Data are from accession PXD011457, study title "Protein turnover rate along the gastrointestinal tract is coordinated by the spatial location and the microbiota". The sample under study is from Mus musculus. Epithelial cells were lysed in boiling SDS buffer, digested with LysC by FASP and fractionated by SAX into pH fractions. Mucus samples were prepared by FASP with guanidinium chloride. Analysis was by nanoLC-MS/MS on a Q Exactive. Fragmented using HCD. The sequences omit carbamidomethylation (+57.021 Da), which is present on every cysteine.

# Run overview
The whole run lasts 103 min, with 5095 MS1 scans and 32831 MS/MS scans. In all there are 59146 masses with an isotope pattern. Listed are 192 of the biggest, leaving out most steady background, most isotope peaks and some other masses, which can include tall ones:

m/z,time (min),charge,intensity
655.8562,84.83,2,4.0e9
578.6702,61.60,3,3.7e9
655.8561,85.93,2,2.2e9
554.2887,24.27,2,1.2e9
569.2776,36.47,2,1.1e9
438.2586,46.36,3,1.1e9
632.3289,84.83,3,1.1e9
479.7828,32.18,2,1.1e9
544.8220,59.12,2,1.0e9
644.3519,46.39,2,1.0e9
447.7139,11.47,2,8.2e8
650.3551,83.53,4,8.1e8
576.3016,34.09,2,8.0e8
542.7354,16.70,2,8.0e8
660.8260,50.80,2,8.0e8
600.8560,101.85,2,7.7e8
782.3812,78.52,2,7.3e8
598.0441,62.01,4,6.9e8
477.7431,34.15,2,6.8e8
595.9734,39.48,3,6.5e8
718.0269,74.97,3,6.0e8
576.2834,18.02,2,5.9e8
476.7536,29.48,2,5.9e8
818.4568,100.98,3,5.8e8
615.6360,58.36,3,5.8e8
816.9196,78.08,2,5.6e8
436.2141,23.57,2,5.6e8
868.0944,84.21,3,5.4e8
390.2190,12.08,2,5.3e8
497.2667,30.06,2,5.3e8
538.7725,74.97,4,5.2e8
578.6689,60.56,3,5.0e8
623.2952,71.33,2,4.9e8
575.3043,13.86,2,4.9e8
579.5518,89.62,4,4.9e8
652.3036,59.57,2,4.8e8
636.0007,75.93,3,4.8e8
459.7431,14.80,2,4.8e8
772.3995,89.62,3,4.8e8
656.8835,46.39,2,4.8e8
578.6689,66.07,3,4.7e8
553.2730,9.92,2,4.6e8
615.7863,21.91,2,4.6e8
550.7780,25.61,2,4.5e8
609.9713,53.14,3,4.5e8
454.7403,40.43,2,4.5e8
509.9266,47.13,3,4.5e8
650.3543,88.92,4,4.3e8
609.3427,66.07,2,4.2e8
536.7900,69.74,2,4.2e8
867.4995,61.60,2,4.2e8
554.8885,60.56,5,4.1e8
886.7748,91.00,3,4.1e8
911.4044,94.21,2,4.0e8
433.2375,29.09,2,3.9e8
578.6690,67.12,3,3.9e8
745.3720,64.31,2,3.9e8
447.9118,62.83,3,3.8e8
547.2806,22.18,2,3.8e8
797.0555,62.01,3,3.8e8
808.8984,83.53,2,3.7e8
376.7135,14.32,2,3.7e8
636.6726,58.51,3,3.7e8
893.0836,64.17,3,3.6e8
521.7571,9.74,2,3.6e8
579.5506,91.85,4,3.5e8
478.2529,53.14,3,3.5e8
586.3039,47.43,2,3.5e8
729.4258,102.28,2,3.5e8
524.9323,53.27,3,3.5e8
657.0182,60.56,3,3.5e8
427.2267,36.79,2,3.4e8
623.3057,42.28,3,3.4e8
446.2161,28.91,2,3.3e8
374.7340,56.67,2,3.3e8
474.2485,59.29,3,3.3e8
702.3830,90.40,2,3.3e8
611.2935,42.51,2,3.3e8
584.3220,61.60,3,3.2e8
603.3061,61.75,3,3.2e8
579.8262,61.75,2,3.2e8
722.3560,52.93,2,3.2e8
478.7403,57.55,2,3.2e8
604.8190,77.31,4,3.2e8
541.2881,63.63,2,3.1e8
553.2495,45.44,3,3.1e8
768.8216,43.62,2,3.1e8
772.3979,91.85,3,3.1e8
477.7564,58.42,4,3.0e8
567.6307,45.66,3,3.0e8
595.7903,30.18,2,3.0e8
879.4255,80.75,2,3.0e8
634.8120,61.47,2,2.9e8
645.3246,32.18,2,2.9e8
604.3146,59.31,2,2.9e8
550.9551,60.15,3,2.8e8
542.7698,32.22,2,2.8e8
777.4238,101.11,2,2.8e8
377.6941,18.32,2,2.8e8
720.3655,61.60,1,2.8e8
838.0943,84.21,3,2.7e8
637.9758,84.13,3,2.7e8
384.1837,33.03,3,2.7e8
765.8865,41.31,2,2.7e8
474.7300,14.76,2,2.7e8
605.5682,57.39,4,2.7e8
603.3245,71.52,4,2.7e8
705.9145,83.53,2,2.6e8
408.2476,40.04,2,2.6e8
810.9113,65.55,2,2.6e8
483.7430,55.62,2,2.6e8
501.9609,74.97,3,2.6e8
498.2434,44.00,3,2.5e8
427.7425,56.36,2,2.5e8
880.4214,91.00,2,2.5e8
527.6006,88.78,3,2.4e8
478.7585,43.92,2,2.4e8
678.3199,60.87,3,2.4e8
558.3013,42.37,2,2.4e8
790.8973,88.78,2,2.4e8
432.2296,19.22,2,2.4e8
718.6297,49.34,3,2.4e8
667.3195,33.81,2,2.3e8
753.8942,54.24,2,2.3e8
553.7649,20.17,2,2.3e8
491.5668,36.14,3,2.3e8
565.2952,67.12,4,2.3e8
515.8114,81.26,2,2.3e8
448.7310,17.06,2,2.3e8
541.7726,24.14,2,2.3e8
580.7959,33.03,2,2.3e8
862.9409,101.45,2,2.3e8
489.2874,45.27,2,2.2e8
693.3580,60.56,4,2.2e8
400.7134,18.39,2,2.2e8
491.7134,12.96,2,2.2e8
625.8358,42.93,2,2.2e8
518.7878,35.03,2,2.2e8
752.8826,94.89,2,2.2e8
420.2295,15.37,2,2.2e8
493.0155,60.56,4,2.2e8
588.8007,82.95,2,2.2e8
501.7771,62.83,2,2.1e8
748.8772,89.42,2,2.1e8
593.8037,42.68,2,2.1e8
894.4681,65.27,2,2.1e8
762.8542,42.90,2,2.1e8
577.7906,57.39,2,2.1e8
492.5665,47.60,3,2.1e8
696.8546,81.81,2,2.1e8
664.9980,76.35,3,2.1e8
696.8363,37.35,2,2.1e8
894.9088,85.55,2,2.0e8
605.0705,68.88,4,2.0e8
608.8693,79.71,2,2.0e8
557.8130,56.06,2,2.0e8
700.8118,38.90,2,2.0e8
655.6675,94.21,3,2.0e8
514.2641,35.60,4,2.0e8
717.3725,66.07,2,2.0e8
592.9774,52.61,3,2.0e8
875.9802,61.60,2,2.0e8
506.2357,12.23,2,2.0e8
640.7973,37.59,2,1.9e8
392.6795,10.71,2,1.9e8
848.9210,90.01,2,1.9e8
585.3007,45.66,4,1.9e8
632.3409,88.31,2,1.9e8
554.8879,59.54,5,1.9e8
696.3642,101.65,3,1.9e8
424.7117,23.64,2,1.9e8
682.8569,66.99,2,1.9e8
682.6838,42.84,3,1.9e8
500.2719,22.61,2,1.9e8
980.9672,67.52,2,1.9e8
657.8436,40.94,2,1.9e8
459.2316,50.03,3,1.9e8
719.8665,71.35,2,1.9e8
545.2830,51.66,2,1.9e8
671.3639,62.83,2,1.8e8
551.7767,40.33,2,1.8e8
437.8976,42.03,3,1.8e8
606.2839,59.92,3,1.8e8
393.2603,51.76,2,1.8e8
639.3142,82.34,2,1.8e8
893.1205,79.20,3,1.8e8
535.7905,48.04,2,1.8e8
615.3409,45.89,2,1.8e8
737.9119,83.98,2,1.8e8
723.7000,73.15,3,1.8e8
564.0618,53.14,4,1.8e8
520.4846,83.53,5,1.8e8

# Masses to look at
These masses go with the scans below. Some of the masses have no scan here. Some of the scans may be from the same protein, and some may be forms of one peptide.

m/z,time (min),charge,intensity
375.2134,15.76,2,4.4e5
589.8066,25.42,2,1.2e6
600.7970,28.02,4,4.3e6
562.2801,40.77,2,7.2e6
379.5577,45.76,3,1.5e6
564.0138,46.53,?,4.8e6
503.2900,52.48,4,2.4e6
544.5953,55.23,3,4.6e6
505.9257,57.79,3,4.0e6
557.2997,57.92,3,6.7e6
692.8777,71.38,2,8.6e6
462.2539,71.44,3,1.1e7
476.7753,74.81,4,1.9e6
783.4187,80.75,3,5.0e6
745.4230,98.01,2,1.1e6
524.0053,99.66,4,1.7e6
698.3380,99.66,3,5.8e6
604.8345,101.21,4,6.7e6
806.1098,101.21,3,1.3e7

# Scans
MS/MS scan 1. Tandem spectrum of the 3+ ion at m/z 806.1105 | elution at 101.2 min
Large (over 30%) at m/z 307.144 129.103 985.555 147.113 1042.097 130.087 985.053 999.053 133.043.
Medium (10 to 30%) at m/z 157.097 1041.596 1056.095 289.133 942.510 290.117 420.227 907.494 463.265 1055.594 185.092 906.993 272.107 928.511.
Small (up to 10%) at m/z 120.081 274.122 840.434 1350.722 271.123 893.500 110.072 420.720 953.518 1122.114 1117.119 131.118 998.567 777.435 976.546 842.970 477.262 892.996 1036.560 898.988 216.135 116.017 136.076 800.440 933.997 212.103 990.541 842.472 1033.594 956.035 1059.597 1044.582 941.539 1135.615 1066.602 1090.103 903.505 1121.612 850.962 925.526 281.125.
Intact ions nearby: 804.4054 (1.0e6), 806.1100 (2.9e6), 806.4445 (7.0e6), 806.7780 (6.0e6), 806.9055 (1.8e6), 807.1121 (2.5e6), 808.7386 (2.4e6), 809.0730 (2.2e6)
Annotated peaks:
y1 147.113
y2 307.144
y3 420.227
y8 1036.560
y12 1350.722
y19 2+ 1059.597
b2 185.092
b8 840.434
b8 2+ 420.720
b9 953.518
b9 2+ 477.262
b10 1066.602
b16 2+ 842.472
b17 2+ 906.993
b18 2+ 942.510
b19 2+ 999.053
b20 2+ 1055.594
y1-H2O 129.103
y1-NH3 130.087
y2-H2O 289.133
y2-NH3 290.117
b3-H2O 281.125
b18-NH3 2+ 933.997
b19-NH3 2+ 990.541
a2 157.097
a9 925.526
p-NH3 3+ 800.440
PN internal 212.103
IC internal 274.122
Imm-F 120.081
Imm-C(cam) 133.043
b16 2+ 13C 842.970
b17 2+ 13C 907.494
b20 2+ 13C 1056.095
Best hit: SPNGTIRNILGGTVFREAIICK
How sure: secure, 99%

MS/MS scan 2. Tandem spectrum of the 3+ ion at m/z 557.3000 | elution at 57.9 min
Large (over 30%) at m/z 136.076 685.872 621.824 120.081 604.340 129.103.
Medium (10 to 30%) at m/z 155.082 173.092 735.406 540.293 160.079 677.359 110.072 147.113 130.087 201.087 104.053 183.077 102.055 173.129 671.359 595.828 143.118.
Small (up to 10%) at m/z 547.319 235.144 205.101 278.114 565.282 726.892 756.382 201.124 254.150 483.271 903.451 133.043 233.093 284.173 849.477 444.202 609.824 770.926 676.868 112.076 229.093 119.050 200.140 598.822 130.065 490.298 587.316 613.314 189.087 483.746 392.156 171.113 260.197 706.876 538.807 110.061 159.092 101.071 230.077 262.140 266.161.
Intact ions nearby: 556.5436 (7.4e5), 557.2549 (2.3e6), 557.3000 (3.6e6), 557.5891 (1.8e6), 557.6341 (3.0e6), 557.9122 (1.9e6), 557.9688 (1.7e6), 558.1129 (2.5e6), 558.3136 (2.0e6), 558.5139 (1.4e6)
Annotated peaks:
y1 147.113
y2 260.197
y7 2+ 490.298
y8 2+ 547.319
y9 2+ 604.340
y10 2+ 685.872
y11 2+ 735.406
y12 2+ 770.926
b2 201.087
y1-H2O 129.103
y1-NH3 130.087
y6-NH3 849.477
y8-NH3 2+ 538.807
y9-NH3 2+ 595.828
y10-NH3 2+ 677.359
y11-NH3 2+ 726.892
b2-H2O 183.077
a1 102.055
a2 173.092
AV-CO internal 143.118
AV internal 171.113
NN internal 229.093
YN internal 278.114
YNN internal 392.156
Imm-M 104.053
Imm-Y 136.076
Best hit: EAVYNNIMRRYLK
How sure: secure, 99%

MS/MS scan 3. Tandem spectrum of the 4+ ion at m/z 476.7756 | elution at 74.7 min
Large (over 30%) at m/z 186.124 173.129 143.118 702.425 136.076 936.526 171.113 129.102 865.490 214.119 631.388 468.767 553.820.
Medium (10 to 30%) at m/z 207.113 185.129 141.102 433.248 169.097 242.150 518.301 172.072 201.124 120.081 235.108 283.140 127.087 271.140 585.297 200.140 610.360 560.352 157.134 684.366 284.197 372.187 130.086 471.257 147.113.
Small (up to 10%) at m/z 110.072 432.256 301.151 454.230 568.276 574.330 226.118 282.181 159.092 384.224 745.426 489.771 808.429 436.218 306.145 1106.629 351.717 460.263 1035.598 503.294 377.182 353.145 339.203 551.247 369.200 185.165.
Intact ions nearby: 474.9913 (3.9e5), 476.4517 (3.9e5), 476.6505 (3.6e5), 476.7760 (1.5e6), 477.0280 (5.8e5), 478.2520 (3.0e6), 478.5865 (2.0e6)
Annotated peaks:
y1 147.113
y3 432.256
y4 560.352
y5 631.388
y6 702.425
y6 2+ 351.717
y7 865.490
y7 2+ 433.248
y8 936.526
y8 2+ 468.767
y9 1035.598
y9 2+ 518.301
y10 1106.629
y10 2+ 553.820
y11 2+ 610.360
y14 2+ 745.426
b2 214.119
b3 301.151
b5 471.257
b6 585.297
b7 684.366
y1-H2O 129.102
y1-NH3 130.086
b3-H2O 283.140
b5-NH3 454.230
b6-NH3 568.276
a2 186.124
LG-CO internal 143.118
LA-CO internal 157.134
LG internal 171.113
GN internal 172.072
SL-CO internal 173.129
LA internal 185.129
AK internal 200.140
SL internal 201.124
AY-CO internal 207.113
AY internal 235.108
AVA internal 242.150
GNV internal 271.140
VLA internal 284.197
AYA internal 306.145
SLGN internal 372.187
AYAA internal 377.182
LGNV internal 384.224
Imm-Y 136.076
Best hit: NVSLGNVLAVAYAAKREK selected as M+1
How sure: secure, 99%

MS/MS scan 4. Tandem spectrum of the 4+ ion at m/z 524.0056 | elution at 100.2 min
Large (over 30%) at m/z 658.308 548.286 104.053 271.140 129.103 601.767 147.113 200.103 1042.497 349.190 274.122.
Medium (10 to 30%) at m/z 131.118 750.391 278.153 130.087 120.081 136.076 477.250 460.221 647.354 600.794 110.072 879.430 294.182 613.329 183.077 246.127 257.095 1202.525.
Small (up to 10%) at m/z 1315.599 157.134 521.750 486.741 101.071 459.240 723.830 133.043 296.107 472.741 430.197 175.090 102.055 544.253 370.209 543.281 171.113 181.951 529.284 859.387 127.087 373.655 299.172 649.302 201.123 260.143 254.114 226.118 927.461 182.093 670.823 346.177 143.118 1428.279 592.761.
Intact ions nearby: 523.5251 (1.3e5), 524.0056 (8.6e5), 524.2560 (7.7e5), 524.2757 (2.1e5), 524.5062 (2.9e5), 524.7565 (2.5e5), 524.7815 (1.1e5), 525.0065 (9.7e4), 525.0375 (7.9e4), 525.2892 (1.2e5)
Annotated peaks:
y1 147.113
y2 278.153
y3 349.190
y4 477.250
y5 548.286
y6 647.354
b2 274.122
b6 859.387
b6 2+ 430.197
b7 2+ 486.741
b8 2+ 543.281
b9 2+ 600.794
b10 1315.599
b10 2+ 658.308
b11 2+ 723.830
y1-H2O 129.103
y1-NH3 130.087
y2-H2O 260.143
y4-H2O 459.240
y4-NH3 460.221
b10-H2O 2+ 649.302
a2 246.127
VA-CO internal 143.118
VA internal 171.113
AQ internal 200.103
AQA internal 271.140
VAQ internal 299.172
VAQA internal 370.209
Imm-Q 101.071
Imm-E 102.055
Imm-M 104.053
Imm-H 110.072
Imm-C(cam) 133.043
Imm-Y 136.076
Best hit: ICYEHRLIDDMVAQAMK
How sure: secure, 99%

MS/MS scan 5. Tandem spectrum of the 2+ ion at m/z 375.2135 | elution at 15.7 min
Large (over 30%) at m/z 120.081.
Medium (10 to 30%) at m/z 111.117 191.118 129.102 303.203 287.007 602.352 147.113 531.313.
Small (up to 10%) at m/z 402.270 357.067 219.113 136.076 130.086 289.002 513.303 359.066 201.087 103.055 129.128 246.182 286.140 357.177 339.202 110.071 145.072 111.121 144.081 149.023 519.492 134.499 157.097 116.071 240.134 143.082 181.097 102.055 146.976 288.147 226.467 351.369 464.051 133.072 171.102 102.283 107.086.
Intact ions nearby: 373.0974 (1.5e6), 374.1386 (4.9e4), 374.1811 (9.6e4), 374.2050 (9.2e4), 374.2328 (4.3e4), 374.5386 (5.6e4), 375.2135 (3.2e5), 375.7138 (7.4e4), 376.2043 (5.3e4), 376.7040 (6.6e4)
Annotated peaks:
y1 147.113
y2 246.182
y3 303.203
y4 402.270
y5 531.313
y6 602.352
b2 219.113
y1-H2O 129.102
y1-NH3 130.086
y5-H2O 513.303
a2 191.118
VG internal 157.097
AE internal 201.087
EVG internal 286.140
AEVG internal 357.177
Imm-E 102.055
Imm-F 120.081
Best hit: FAEVGVK
How sure: secure, 99%

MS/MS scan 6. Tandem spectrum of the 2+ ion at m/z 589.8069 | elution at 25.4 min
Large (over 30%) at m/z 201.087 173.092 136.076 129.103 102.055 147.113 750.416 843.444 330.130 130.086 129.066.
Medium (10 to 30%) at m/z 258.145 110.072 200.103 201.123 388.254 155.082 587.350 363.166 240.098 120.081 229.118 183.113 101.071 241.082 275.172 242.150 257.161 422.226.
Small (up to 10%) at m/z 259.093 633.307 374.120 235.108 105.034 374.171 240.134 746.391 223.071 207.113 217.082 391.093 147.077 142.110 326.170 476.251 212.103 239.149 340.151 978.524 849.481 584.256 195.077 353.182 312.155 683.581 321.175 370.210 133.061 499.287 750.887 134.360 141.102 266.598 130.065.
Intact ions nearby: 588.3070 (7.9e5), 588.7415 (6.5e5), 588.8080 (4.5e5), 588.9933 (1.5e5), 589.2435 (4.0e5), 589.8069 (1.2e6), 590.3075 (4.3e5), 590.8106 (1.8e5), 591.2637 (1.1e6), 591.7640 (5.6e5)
Annotated peaks:
y1 147.113
y2 275.172
y3 388.254
y5 587.350
y6 750.416
y7 849.481
y8 978.524
b2 201.087
b3 330.130
y1-H2O 129.103
y1-NH3 130.086
y2-H2O 257.161
y2-NH3 258.145
y4-NH3 499.287
a2 173.092
AQ internal 200.103
EV-CO internal 201.123
YA-CO internal 207.113
EV internal 229.118
YA internal 235.108
EE-H2O internal 241.082
QL internal 242.150
EE internal 259.093
YAQ internal 363.166
QLQ internal 370.210
YAQL internal 476.251
Imm-Q 101.071
Imm-E 102.055
Imm-Y 136.076
Best hit: AEEVYAQLQK
How sure: secure, 99%

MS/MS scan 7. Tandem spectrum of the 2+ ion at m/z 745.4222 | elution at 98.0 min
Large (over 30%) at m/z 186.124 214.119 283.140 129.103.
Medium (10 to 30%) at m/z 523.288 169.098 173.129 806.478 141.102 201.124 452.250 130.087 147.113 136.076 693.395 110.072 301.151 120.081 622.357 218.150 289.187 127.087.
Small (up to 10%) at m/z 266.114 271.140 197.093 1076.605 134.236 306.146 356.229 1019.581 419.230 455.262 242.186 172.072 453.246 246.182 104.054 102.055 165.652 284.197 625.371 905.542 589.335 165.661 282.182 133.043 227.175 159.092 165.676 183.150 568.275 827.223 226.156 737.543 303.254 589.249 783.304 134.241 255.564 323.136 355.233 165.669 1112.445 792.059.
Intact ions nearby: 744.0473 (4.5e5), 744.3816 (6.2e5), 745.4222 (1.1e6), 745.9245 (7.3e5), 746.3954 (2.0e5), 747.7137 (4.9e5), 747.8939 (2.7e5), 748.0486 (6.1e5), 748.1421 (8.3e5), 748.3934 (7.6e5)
Annotated peaks:
y1 147.113
y2 218.150
y3 289.187
y4 452.250
y5 523.288
y6 622.357
y7 693.395
y8 806.478
y9 905.542
y10 1019.581
y11 1076.605
b2 214.119
b3 301.151
y1-H2O 129.103
y1-NH3 130.087
y2-NH3 201.124
b2-NH3 197.093
b3-H2O 283.140
b5-H2O 453.246
b6-NH3 568.275
a2 186.124
GN internal 172.072
GNV internal 271.140
VLA internal 284.197
AYA internal 306.146
LAVA internal 355.233
Imm-Y 136.076
Best hit: NVSLGNVLAVAYAAK
How sure: secure, 99%

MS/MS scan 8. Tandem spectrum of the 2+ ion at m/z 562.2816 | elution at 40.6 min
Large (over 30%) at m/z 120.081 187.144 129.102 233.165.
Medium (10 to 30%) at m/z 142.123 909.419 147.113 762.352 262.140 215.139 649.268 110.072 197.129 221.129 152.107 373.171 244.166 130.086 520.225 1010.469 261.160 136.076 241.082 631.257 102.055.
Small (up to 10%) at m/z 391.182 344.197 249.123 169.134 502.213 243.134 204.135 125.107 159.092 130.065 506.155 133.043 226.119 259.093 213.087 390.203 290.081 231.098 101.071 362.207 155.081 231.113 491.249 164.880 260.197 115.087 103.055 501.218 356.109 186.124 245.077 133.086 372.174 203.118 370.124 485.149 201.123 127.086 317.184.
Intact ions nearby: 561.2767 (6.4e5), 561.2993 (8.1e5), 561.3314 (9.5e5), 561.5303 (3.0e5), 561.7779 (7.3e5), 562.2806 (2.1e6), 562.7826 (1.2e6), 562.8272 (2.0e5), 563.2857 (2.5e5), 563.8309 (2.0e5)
Annotated peaks:
y1 147.113
y2 262.140
y3 391.182
y4 520.225
y5 649.268
y6 762.352
y7 909.419
y8 1010.469
b2 215.139
b3 362.207
y1-H2O 129.102
y1-NH3 130.086
y3-H2O 373.171
y4-H2O 502.213
y5-H2O 631.257
b2-H2O 197.129
b3-H2O 344.197
a2 187.144
TF-CO internal 221.129
EE-CO internal 231.098
TF-H2O internal 231.113
FL-CO internal 233.165
EE-H2O internal 241.082
LE internal 243.134
ED internal 245.077
TF internal 249.123
EE internal 259.093
FL internal 261.160
LEE internal 372.174
FLE internal 390.203
TFLE internal 491.249
LEEE internal 501.218
Imm-E 102.055
Imm-F 120.081
Best hit: LTFLEEEDK
How sure: secure, 99%

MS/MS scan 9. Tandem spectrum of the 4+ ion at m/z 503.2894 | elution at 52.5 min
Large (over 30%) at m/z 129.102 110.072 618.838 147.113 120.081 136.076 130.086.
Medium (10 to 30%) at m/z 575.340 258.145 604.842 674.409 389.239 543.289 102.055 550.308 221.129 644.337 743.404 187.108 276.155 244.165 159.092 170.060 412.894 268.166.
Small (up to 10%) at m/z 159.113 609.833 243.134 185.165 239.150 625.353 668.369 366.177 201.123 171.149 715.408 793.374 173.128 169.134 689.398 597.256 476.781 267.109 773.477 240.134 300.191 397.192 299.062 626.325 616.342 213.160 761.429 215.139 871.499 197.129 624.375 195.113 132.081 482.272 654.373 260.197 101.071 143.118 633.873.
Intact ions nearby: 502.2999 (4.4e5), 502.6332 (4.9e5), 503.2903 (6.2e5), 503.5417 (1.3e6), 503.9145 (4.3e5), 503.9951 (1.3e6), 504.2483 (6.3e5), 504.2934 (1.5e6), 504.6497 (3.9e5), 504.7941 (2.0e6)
Annotated peaks:
y1 147.113
y2 276.155
y3 389.239
y5 575.340
y6 674.409
y7 773.477
y11 2+ 633.873
b5 543.289
b6 644.337
b7 743.404
b8 871.499
b10 2+ 550.308
b11 2+ 618.838
b11 3+ 412.894
b12 2+ 668.369
b14 2+ 761.429
y1-H2O 129.102
y1-NH3 130.086
y2-H2O 258.145
b2-NH3 239.150
b2-NH3 2+ 120.081
b6-H2O 626.325
b9-H2O 2+ 476.781
b11-H2O 2+ 609.833
a6 616.342
a7 715.408
VS-CO internal 159.113
TV-CO internal 173.128
VL-CO internal 185.165
VS internal 187.108
TV internal 201.123
VL internal 213.160
LE-CO internal 215.139
LE internal 243.134
EH internal 267.109
SVL internal 300.191
VEH internal 366.177
Imm-E 102.055
Imm-H 110.072
Best hit: VRTGETVKVEHVVSVLEK selected as M+1
How sure: secure, 99%

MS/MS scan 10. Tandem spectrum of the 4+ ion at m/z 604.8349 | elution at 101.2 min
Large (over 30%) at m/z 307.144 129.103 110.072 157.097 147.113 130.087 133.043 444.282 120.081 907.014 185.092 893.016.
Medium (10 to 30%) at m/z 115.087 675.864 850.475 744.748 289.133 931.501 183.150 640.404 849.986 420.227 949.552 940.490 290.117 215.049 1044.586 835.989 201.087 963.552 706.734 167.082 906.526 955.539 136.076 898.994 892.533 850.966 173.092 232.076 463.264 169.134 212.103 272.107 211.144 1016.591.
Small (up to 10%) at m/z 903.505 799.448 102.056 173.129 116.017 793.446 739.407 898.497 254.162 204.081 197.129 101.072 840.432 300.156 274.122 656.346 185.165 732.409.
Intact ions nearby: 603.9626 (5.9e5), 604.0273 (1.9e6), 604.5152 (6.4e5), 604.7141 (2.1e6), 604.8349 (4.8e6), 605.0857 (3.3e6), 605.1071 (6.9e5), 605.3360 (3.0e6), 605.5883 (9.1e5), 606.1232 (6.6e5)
The same neutral mass as scan 1, at another charge and at about the same time. Recurring here: scan 1's b2, b8, y1, y2 and y3.
Annotated peaks:
y1 147.113
y2 307.144
y3 420.227
y12 2+ 675.864
y13 2+ 732.409
y19 3+ 706.734
y20 3+ 744.748
b2 185.092
b8 840.432
y1-H2O 129.103
y1-NH3 130.087
y2-H2O 289.133
y2-NH3 290.117
b2-H2O 167.082
a2 157.097
Imm-E 102.056
Imm-F 120.081
Imm-C(cam) 133.043
Best hit: SPNGTIRNILGGTVFREAIICK
How sure: probable, 90%

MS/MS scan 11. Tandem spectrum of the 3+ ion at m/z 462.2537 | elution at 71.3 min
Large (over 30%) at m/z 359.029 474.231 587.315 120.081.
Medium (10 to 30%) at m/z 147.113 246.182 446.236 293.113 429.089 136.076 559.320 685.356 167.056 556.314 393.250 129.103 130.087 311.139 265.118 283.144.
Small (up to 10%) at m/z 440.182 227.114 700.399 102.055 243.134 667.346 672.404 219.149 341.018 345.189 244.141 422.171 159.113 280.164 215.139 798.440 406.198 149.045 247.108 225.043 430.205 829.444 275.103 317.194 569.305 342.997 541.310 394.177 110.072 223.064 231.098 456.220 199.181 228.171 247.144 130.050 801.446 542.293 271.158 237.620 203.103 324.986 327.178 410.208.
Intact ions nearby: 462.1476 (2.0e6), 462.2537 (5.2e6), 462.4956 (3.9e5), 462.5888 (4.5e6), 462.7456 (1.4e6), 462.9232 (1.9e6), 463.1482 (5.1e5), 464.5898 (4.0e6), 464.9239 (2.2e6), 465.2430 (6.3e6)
Annotated peaks:
y1 147.113
y2 246.182
y3 393.250
y4 556.314
y5 685.356
y6 798.440
b2 244.141
b3 345.189
b4 474.231
b4 2+ 237.620
b5 587.315
b6 700.399
b7 829.444
y1-H2O 129.103
y1-NH3 130.087
y2-H2O 228.171
y5-H2O 667.346
b2-NH3 227.114
b3-H2O 327.178
b4-H2O 456.220
b5-H2O 569.305
a3 317.194
a4 446.236
a5 559.320
a6 672.404
a7 801.446
TE-CO internal 203.103
EL-CO internal 215.139
FV-CO internal 219.149
TE internal 231.098
EL internal 243.134
FV internal 247.144
EY-CO internal 265.118
EY-H2O internal 275.103
YF-CO internal 283.144
EY internal 293.113
YF internal 311.139
LEY internal 406.198
YFV internal 410.208
EYF-H2O internal 422.171
EYF internal 440.182
Imm-E 102.055
Imm-F 120.081
Imm-Y 136.076
Best hit: SRTELLEYFVK
How sure: secure, 99%

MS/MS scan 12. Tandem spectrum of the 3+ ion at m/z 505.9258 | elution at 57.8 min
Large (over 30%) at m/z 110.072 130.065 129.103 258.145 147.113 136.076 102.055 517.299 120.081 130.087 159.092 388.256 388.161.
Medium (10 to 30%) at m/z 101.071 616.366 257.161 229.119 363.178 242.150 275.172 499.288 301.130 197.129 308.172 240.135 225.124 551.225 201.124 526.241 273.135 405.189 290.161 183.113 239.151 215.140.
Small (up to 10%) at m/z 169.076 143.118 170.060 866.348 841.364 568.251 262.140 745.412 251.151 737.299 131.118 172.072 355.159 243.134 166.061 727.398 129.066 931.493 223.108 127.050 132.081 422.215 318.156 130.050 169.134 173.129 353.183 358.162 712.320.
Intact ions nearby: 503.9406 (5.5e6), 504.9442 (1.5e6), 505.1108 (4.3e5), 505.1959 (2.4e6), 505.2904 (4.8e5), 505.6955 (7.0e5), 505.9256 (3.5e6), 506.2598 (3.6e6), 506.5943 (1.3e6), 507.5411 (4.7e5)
Annotated peaks:
y1 147.113
y2 275.172
y3 388.256
y4 517.299
y5 616.366
y6 745.412
y7 931.493
b2 172.072
b4 422.215
y1-H2O 129.103
y1-NH3 130.087
y2-NH3 258.145
y4-H2O 499.288
y6-H2O 727.398
b4-NH3 405.189
b5-NH3 568.251
a3 257.161
EV-CO internal 201.124
EL-CO internal 215.140
EL-H2O internal 225.124
EV internal 229.119
LQ internal 242.150
EL internal 243.134
IH internal 251.151
HY-CO internal 273.135
HY internal 301.130
GIH internal 308.172
EVE internal 358.162
Imm-Q 101.071
Imm-E 102.055
Imm-H 110.072
Imm-Y 136.076
Imm-W 159.092
Best hit: NGIHYWEVELQK
How sure: secure, 99%

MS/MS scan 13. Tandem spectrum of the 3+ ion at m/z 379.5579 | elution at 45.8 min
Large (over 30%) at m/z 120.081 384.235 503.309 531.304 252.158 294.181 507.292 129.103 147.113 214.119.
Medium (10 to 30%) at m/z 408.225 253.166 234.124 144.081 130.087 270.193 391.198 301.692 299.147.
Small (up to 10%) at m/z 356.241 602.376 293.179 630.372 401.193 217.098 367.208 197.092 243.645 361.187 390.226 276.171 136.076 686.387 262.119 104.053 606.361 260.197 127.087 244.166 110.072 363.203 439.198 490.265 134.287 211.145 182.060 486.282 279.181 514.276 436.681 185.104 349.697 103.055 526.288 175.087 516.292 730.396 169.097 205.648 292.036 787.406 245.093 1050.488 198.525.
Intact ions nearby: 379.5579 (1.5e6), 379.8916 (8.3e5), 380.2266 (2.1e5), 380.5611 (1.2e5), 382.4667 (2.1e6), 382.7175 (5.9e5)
Annotated peaks:
y1 147.113
y2 294.181
y3 408.225
y4 507.292
y5 606.361
b2 270.193
b3 384.235
b4 531.304
b5 630.372
y1-H2O 129.103
y1-NH3 130.087
y2-H2O 276.171
y3-NH3 391.198
y4-NH3 490.265
b2-NH3 253.166
b2-NH3 2+ 127.087
b3-NH3 367.208
b4-NH3 514.276
a3 356.241
a4 503.309
a5 602.376
VN internal 214.119
NF-CO internal 234.124
NF internal 262.119
NFV internal 361.187
Imm-F 120.081
Best hit: IRNFVVNFK
How sure: secure, 99%

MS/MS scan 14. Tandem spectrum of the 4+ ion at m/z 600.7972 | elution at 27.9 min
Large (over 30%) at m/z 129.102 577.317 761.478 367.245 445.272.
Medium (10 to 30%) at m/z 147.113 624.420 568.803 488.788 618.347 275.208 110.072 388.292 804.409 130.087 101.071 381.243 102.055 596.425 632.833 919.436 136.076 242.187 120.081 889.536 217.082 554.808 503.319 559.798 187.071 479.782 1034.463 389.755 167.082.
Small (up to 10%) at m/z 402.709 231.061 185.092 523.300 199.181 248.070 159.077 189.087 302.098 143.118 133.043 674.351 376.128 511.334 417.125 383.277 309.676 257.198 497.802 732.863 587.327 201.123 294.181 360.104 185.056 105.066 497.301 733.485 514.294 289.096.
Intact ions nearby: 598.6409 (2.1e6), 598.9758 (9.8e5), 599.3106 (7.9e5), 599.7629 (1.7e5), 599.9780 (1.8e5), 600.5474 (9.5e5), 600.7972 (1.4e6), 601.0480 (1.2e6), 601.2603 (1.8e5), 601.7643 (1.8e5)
Annotated peaks:
y1 147.113
y2 275.208
y3 388.292
y4 503.319
y5 618.347
y5 2+ 309.676
y7 804.409
y7 2+ 402.709
y8 919.436
y9 1034.463
b3 383.277
b4 511.334
b5 624.420
b6 761.478
b6 2+ 381.243
b7 889.536
b7 2+ 445.272
b8 2+ 488.788
b9 2+ 568.803
b10 2+ 632.833
y1-H2O 129.102
y1-NH3 130.087
y2-H2O 257.198
b8-H2O 2+ 479.782
b9-H2O 2+ 559.798
b11-H2O 2+ 674.351
a2 199.181
a5 596.425
a6 733.485
GE-CO internal 159.077
GE internal 187.071
TD-CO internal 189.087
TD internal 217.082
DD internal 231.061
LK internal 242.187
SC internal 248.070
CQ internal 289.096
DGE internal 302.098
EDD internal 360.104
QSC internal 376.128
DDGE internal 417.125
Imm-Q 101.071
Imm-E 102.055
Imm-H 110.072
Imm-C(cam) 133.043
Best hit: ILRQLHQSCQTDDGEDDLKK selected as M+1
How sure: secure, 99%

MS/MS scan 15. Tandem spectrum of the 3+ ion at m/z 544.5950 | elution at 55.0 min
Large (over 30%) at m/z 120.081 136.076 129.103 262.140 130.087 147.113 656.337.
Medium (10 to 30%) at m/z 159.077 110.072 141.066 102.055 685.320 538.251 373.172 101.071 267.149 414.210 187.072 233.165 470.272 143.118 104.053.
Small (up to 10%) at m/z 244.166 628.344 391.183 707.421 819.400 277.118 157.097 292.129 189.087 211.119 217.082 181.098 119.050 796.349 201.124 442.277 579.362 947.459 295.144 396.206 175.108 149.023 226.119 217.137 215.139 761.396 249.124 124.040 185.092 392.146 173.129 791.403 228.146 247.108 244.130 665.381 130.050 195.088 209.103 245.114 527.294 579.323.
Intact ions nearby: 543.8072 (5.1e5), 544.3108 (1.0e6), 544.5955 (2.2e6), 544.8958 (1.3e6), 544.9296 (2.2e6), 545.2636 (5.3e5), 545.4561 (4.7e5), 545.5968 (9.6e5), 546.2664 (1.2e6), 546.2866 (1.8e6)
Annotated peaks:
y1 147.113
y2 262.140
y3 391.183
y4 538.251
y5 685.320
b2 187.072
b4 414.210
b5 527.294
b6 656.337
b7 819.400
b8 947.459
y1-H2O 129.103
y1-NH3 130.087
y2-H2O 244.130
y2-NH3 245.114
y3-H2O 373.172
y6-NH3 796.349
a2 159.077
a6 628.344
a7 791.403
AR internal 228.146
FE-CO internal 249.124
FF-CO internal 267.149
FE internal 277.118
YQ internal 292.129
FF internal 295.144
FED internal 392.146
EARI internal 470.272
Imm-Q 101.071
Imm-E 102.055
Imm-F 120.081
Imm-Y 136.076
Best hit: GEARIEYQFFEDK
How sure: secure, 99%

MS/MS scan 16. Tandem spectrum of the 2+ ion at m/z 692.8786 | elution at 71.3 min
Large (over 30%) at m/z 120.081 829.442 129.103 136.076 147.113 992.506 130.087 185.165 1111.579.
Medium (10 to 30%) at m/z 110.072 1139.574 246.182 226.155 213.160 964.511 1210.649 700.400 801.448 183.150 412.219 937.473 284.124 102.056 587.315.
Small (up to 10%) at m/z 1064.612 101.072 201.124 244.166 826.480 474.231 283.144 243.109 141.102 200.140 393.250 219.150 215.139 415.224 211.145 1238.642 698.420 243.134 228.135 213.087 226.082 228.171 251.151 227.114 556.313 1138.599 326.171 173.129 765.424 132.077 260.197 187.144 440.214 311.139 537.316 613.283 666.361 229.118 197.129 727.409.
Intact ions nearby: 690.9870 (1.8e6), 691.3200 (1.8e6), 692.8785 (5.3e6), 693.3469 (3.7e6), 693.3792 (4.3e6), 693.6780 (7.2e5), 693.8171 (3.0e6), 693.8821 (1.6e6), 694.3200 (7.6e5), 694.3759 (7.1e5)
Same neutral mass as scan 11, in a different charge state and at about the same time. The peaks in common include that scan's b4, b5, b6, b7, y1, y2, y3 and y4.
Annotated peaks:
y1 147.113
y2 246.182
y3 393.250
y4 556.313
b4 474.231
b5 587.315
b6 700.400
b7 829.442
b7 2+ 415.224
b8 992.506
b9 1139.574
b10 1238.642
y1-H2O 129.103
y1-NH3 130.087
y2-H2O 228.171
b2-NH3 227.114
a7 801.448
a8 964.511
a9 1111.579
a10 1210.649
EL-CO internal 215.139
EL internal 243.134
YF-CO internal 283.144
YF internal 311.139
Imm-E 102.056
Imm-F 120.081
Imm-Y 136.076
Best hit: SRTELLEYFVK
How sure: secure, 99%

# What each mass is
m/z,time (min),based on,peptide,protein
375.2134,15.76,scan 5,FAEVGVK,Ifih1
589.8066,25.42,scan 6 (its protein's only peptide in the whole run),AEEVYAQLQK,Cc2d1b (rests on one peptide)
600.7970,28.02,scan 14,ILRQLHQSCQTDDGEDDLKK selected as M+1,Cops2
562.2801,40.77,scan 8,LTFLEEEDK,Dpp3
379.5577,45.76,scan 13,IRNFVVNFK,Ifih1
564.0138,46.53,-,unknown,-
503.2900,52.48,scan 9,VRTGETVKVEHVVSVLEK selected as M+1,Uggt1
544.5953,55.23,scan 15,GEARIEYQFFEDK,Uggt1
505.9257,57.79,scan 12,NGIHYWEVELQK,Trim25
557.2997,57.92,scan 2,EAVYNNIMRRYLK,Ifih1
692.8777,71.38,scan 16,SRTELLEYFVK,Trim25
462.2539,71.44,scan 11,SRTELLEYFVK,Trim25
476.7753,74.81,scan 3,NVSLGNVLAVAYAAKREK selected as M+1,Dpp3
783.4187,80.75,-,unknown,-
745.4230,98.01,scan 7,NVSLGNVLAVAYAAK,Dpp3
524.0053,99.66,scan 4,ICYEHRLIDDMVAQAMK,Idh1
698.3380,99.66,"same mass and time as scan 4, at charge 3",ICYEHRLIDDMVAQAMK,Idh1
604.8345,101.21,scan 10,SPNGTIRNILGGTVFREAIICK,Idh1
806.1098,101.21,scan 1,SPNGTIRNILGGTVFREAIICK,Idh1

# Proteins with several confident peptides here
- Scans 1, 4 and 10: 2 peptides of Isocitrate dehydrogenase [NADP] cytoplasmic (Idh1, O88844). These scans cover residues 94-115 and 244-260 of its 414 residues.
- Scans 2, 5 and 13: 3 peptides of Interferon-induced helicase C domain-containing protein 1 (Ifih1, Q8R5F7). These scans cover residues 452-464, 744-750 and 984-992 of its 1025 residues.
- Scans 3, 7 and 8: 3 peptides of Dipeptidyl peptidase 3 (Dpp3, Q99KK7). These scans cover residues 406-432 of its 738 residues.
- Scans 9 and 15: 2 peptides of UDP-glucose:glycoprotein glucosyltransferase 1 (Uggt1, Q6P5E4). These scans cover residues 578-595 and 960-972 of its 1551 residues.
- Scans 11, 12 and 16: 2 peptides of E3 ubiquitin/ISG15 ligase TRIM25 (Trim25, Q61510). These scans cover residues 453-463 and 514-525 of its 634 residues.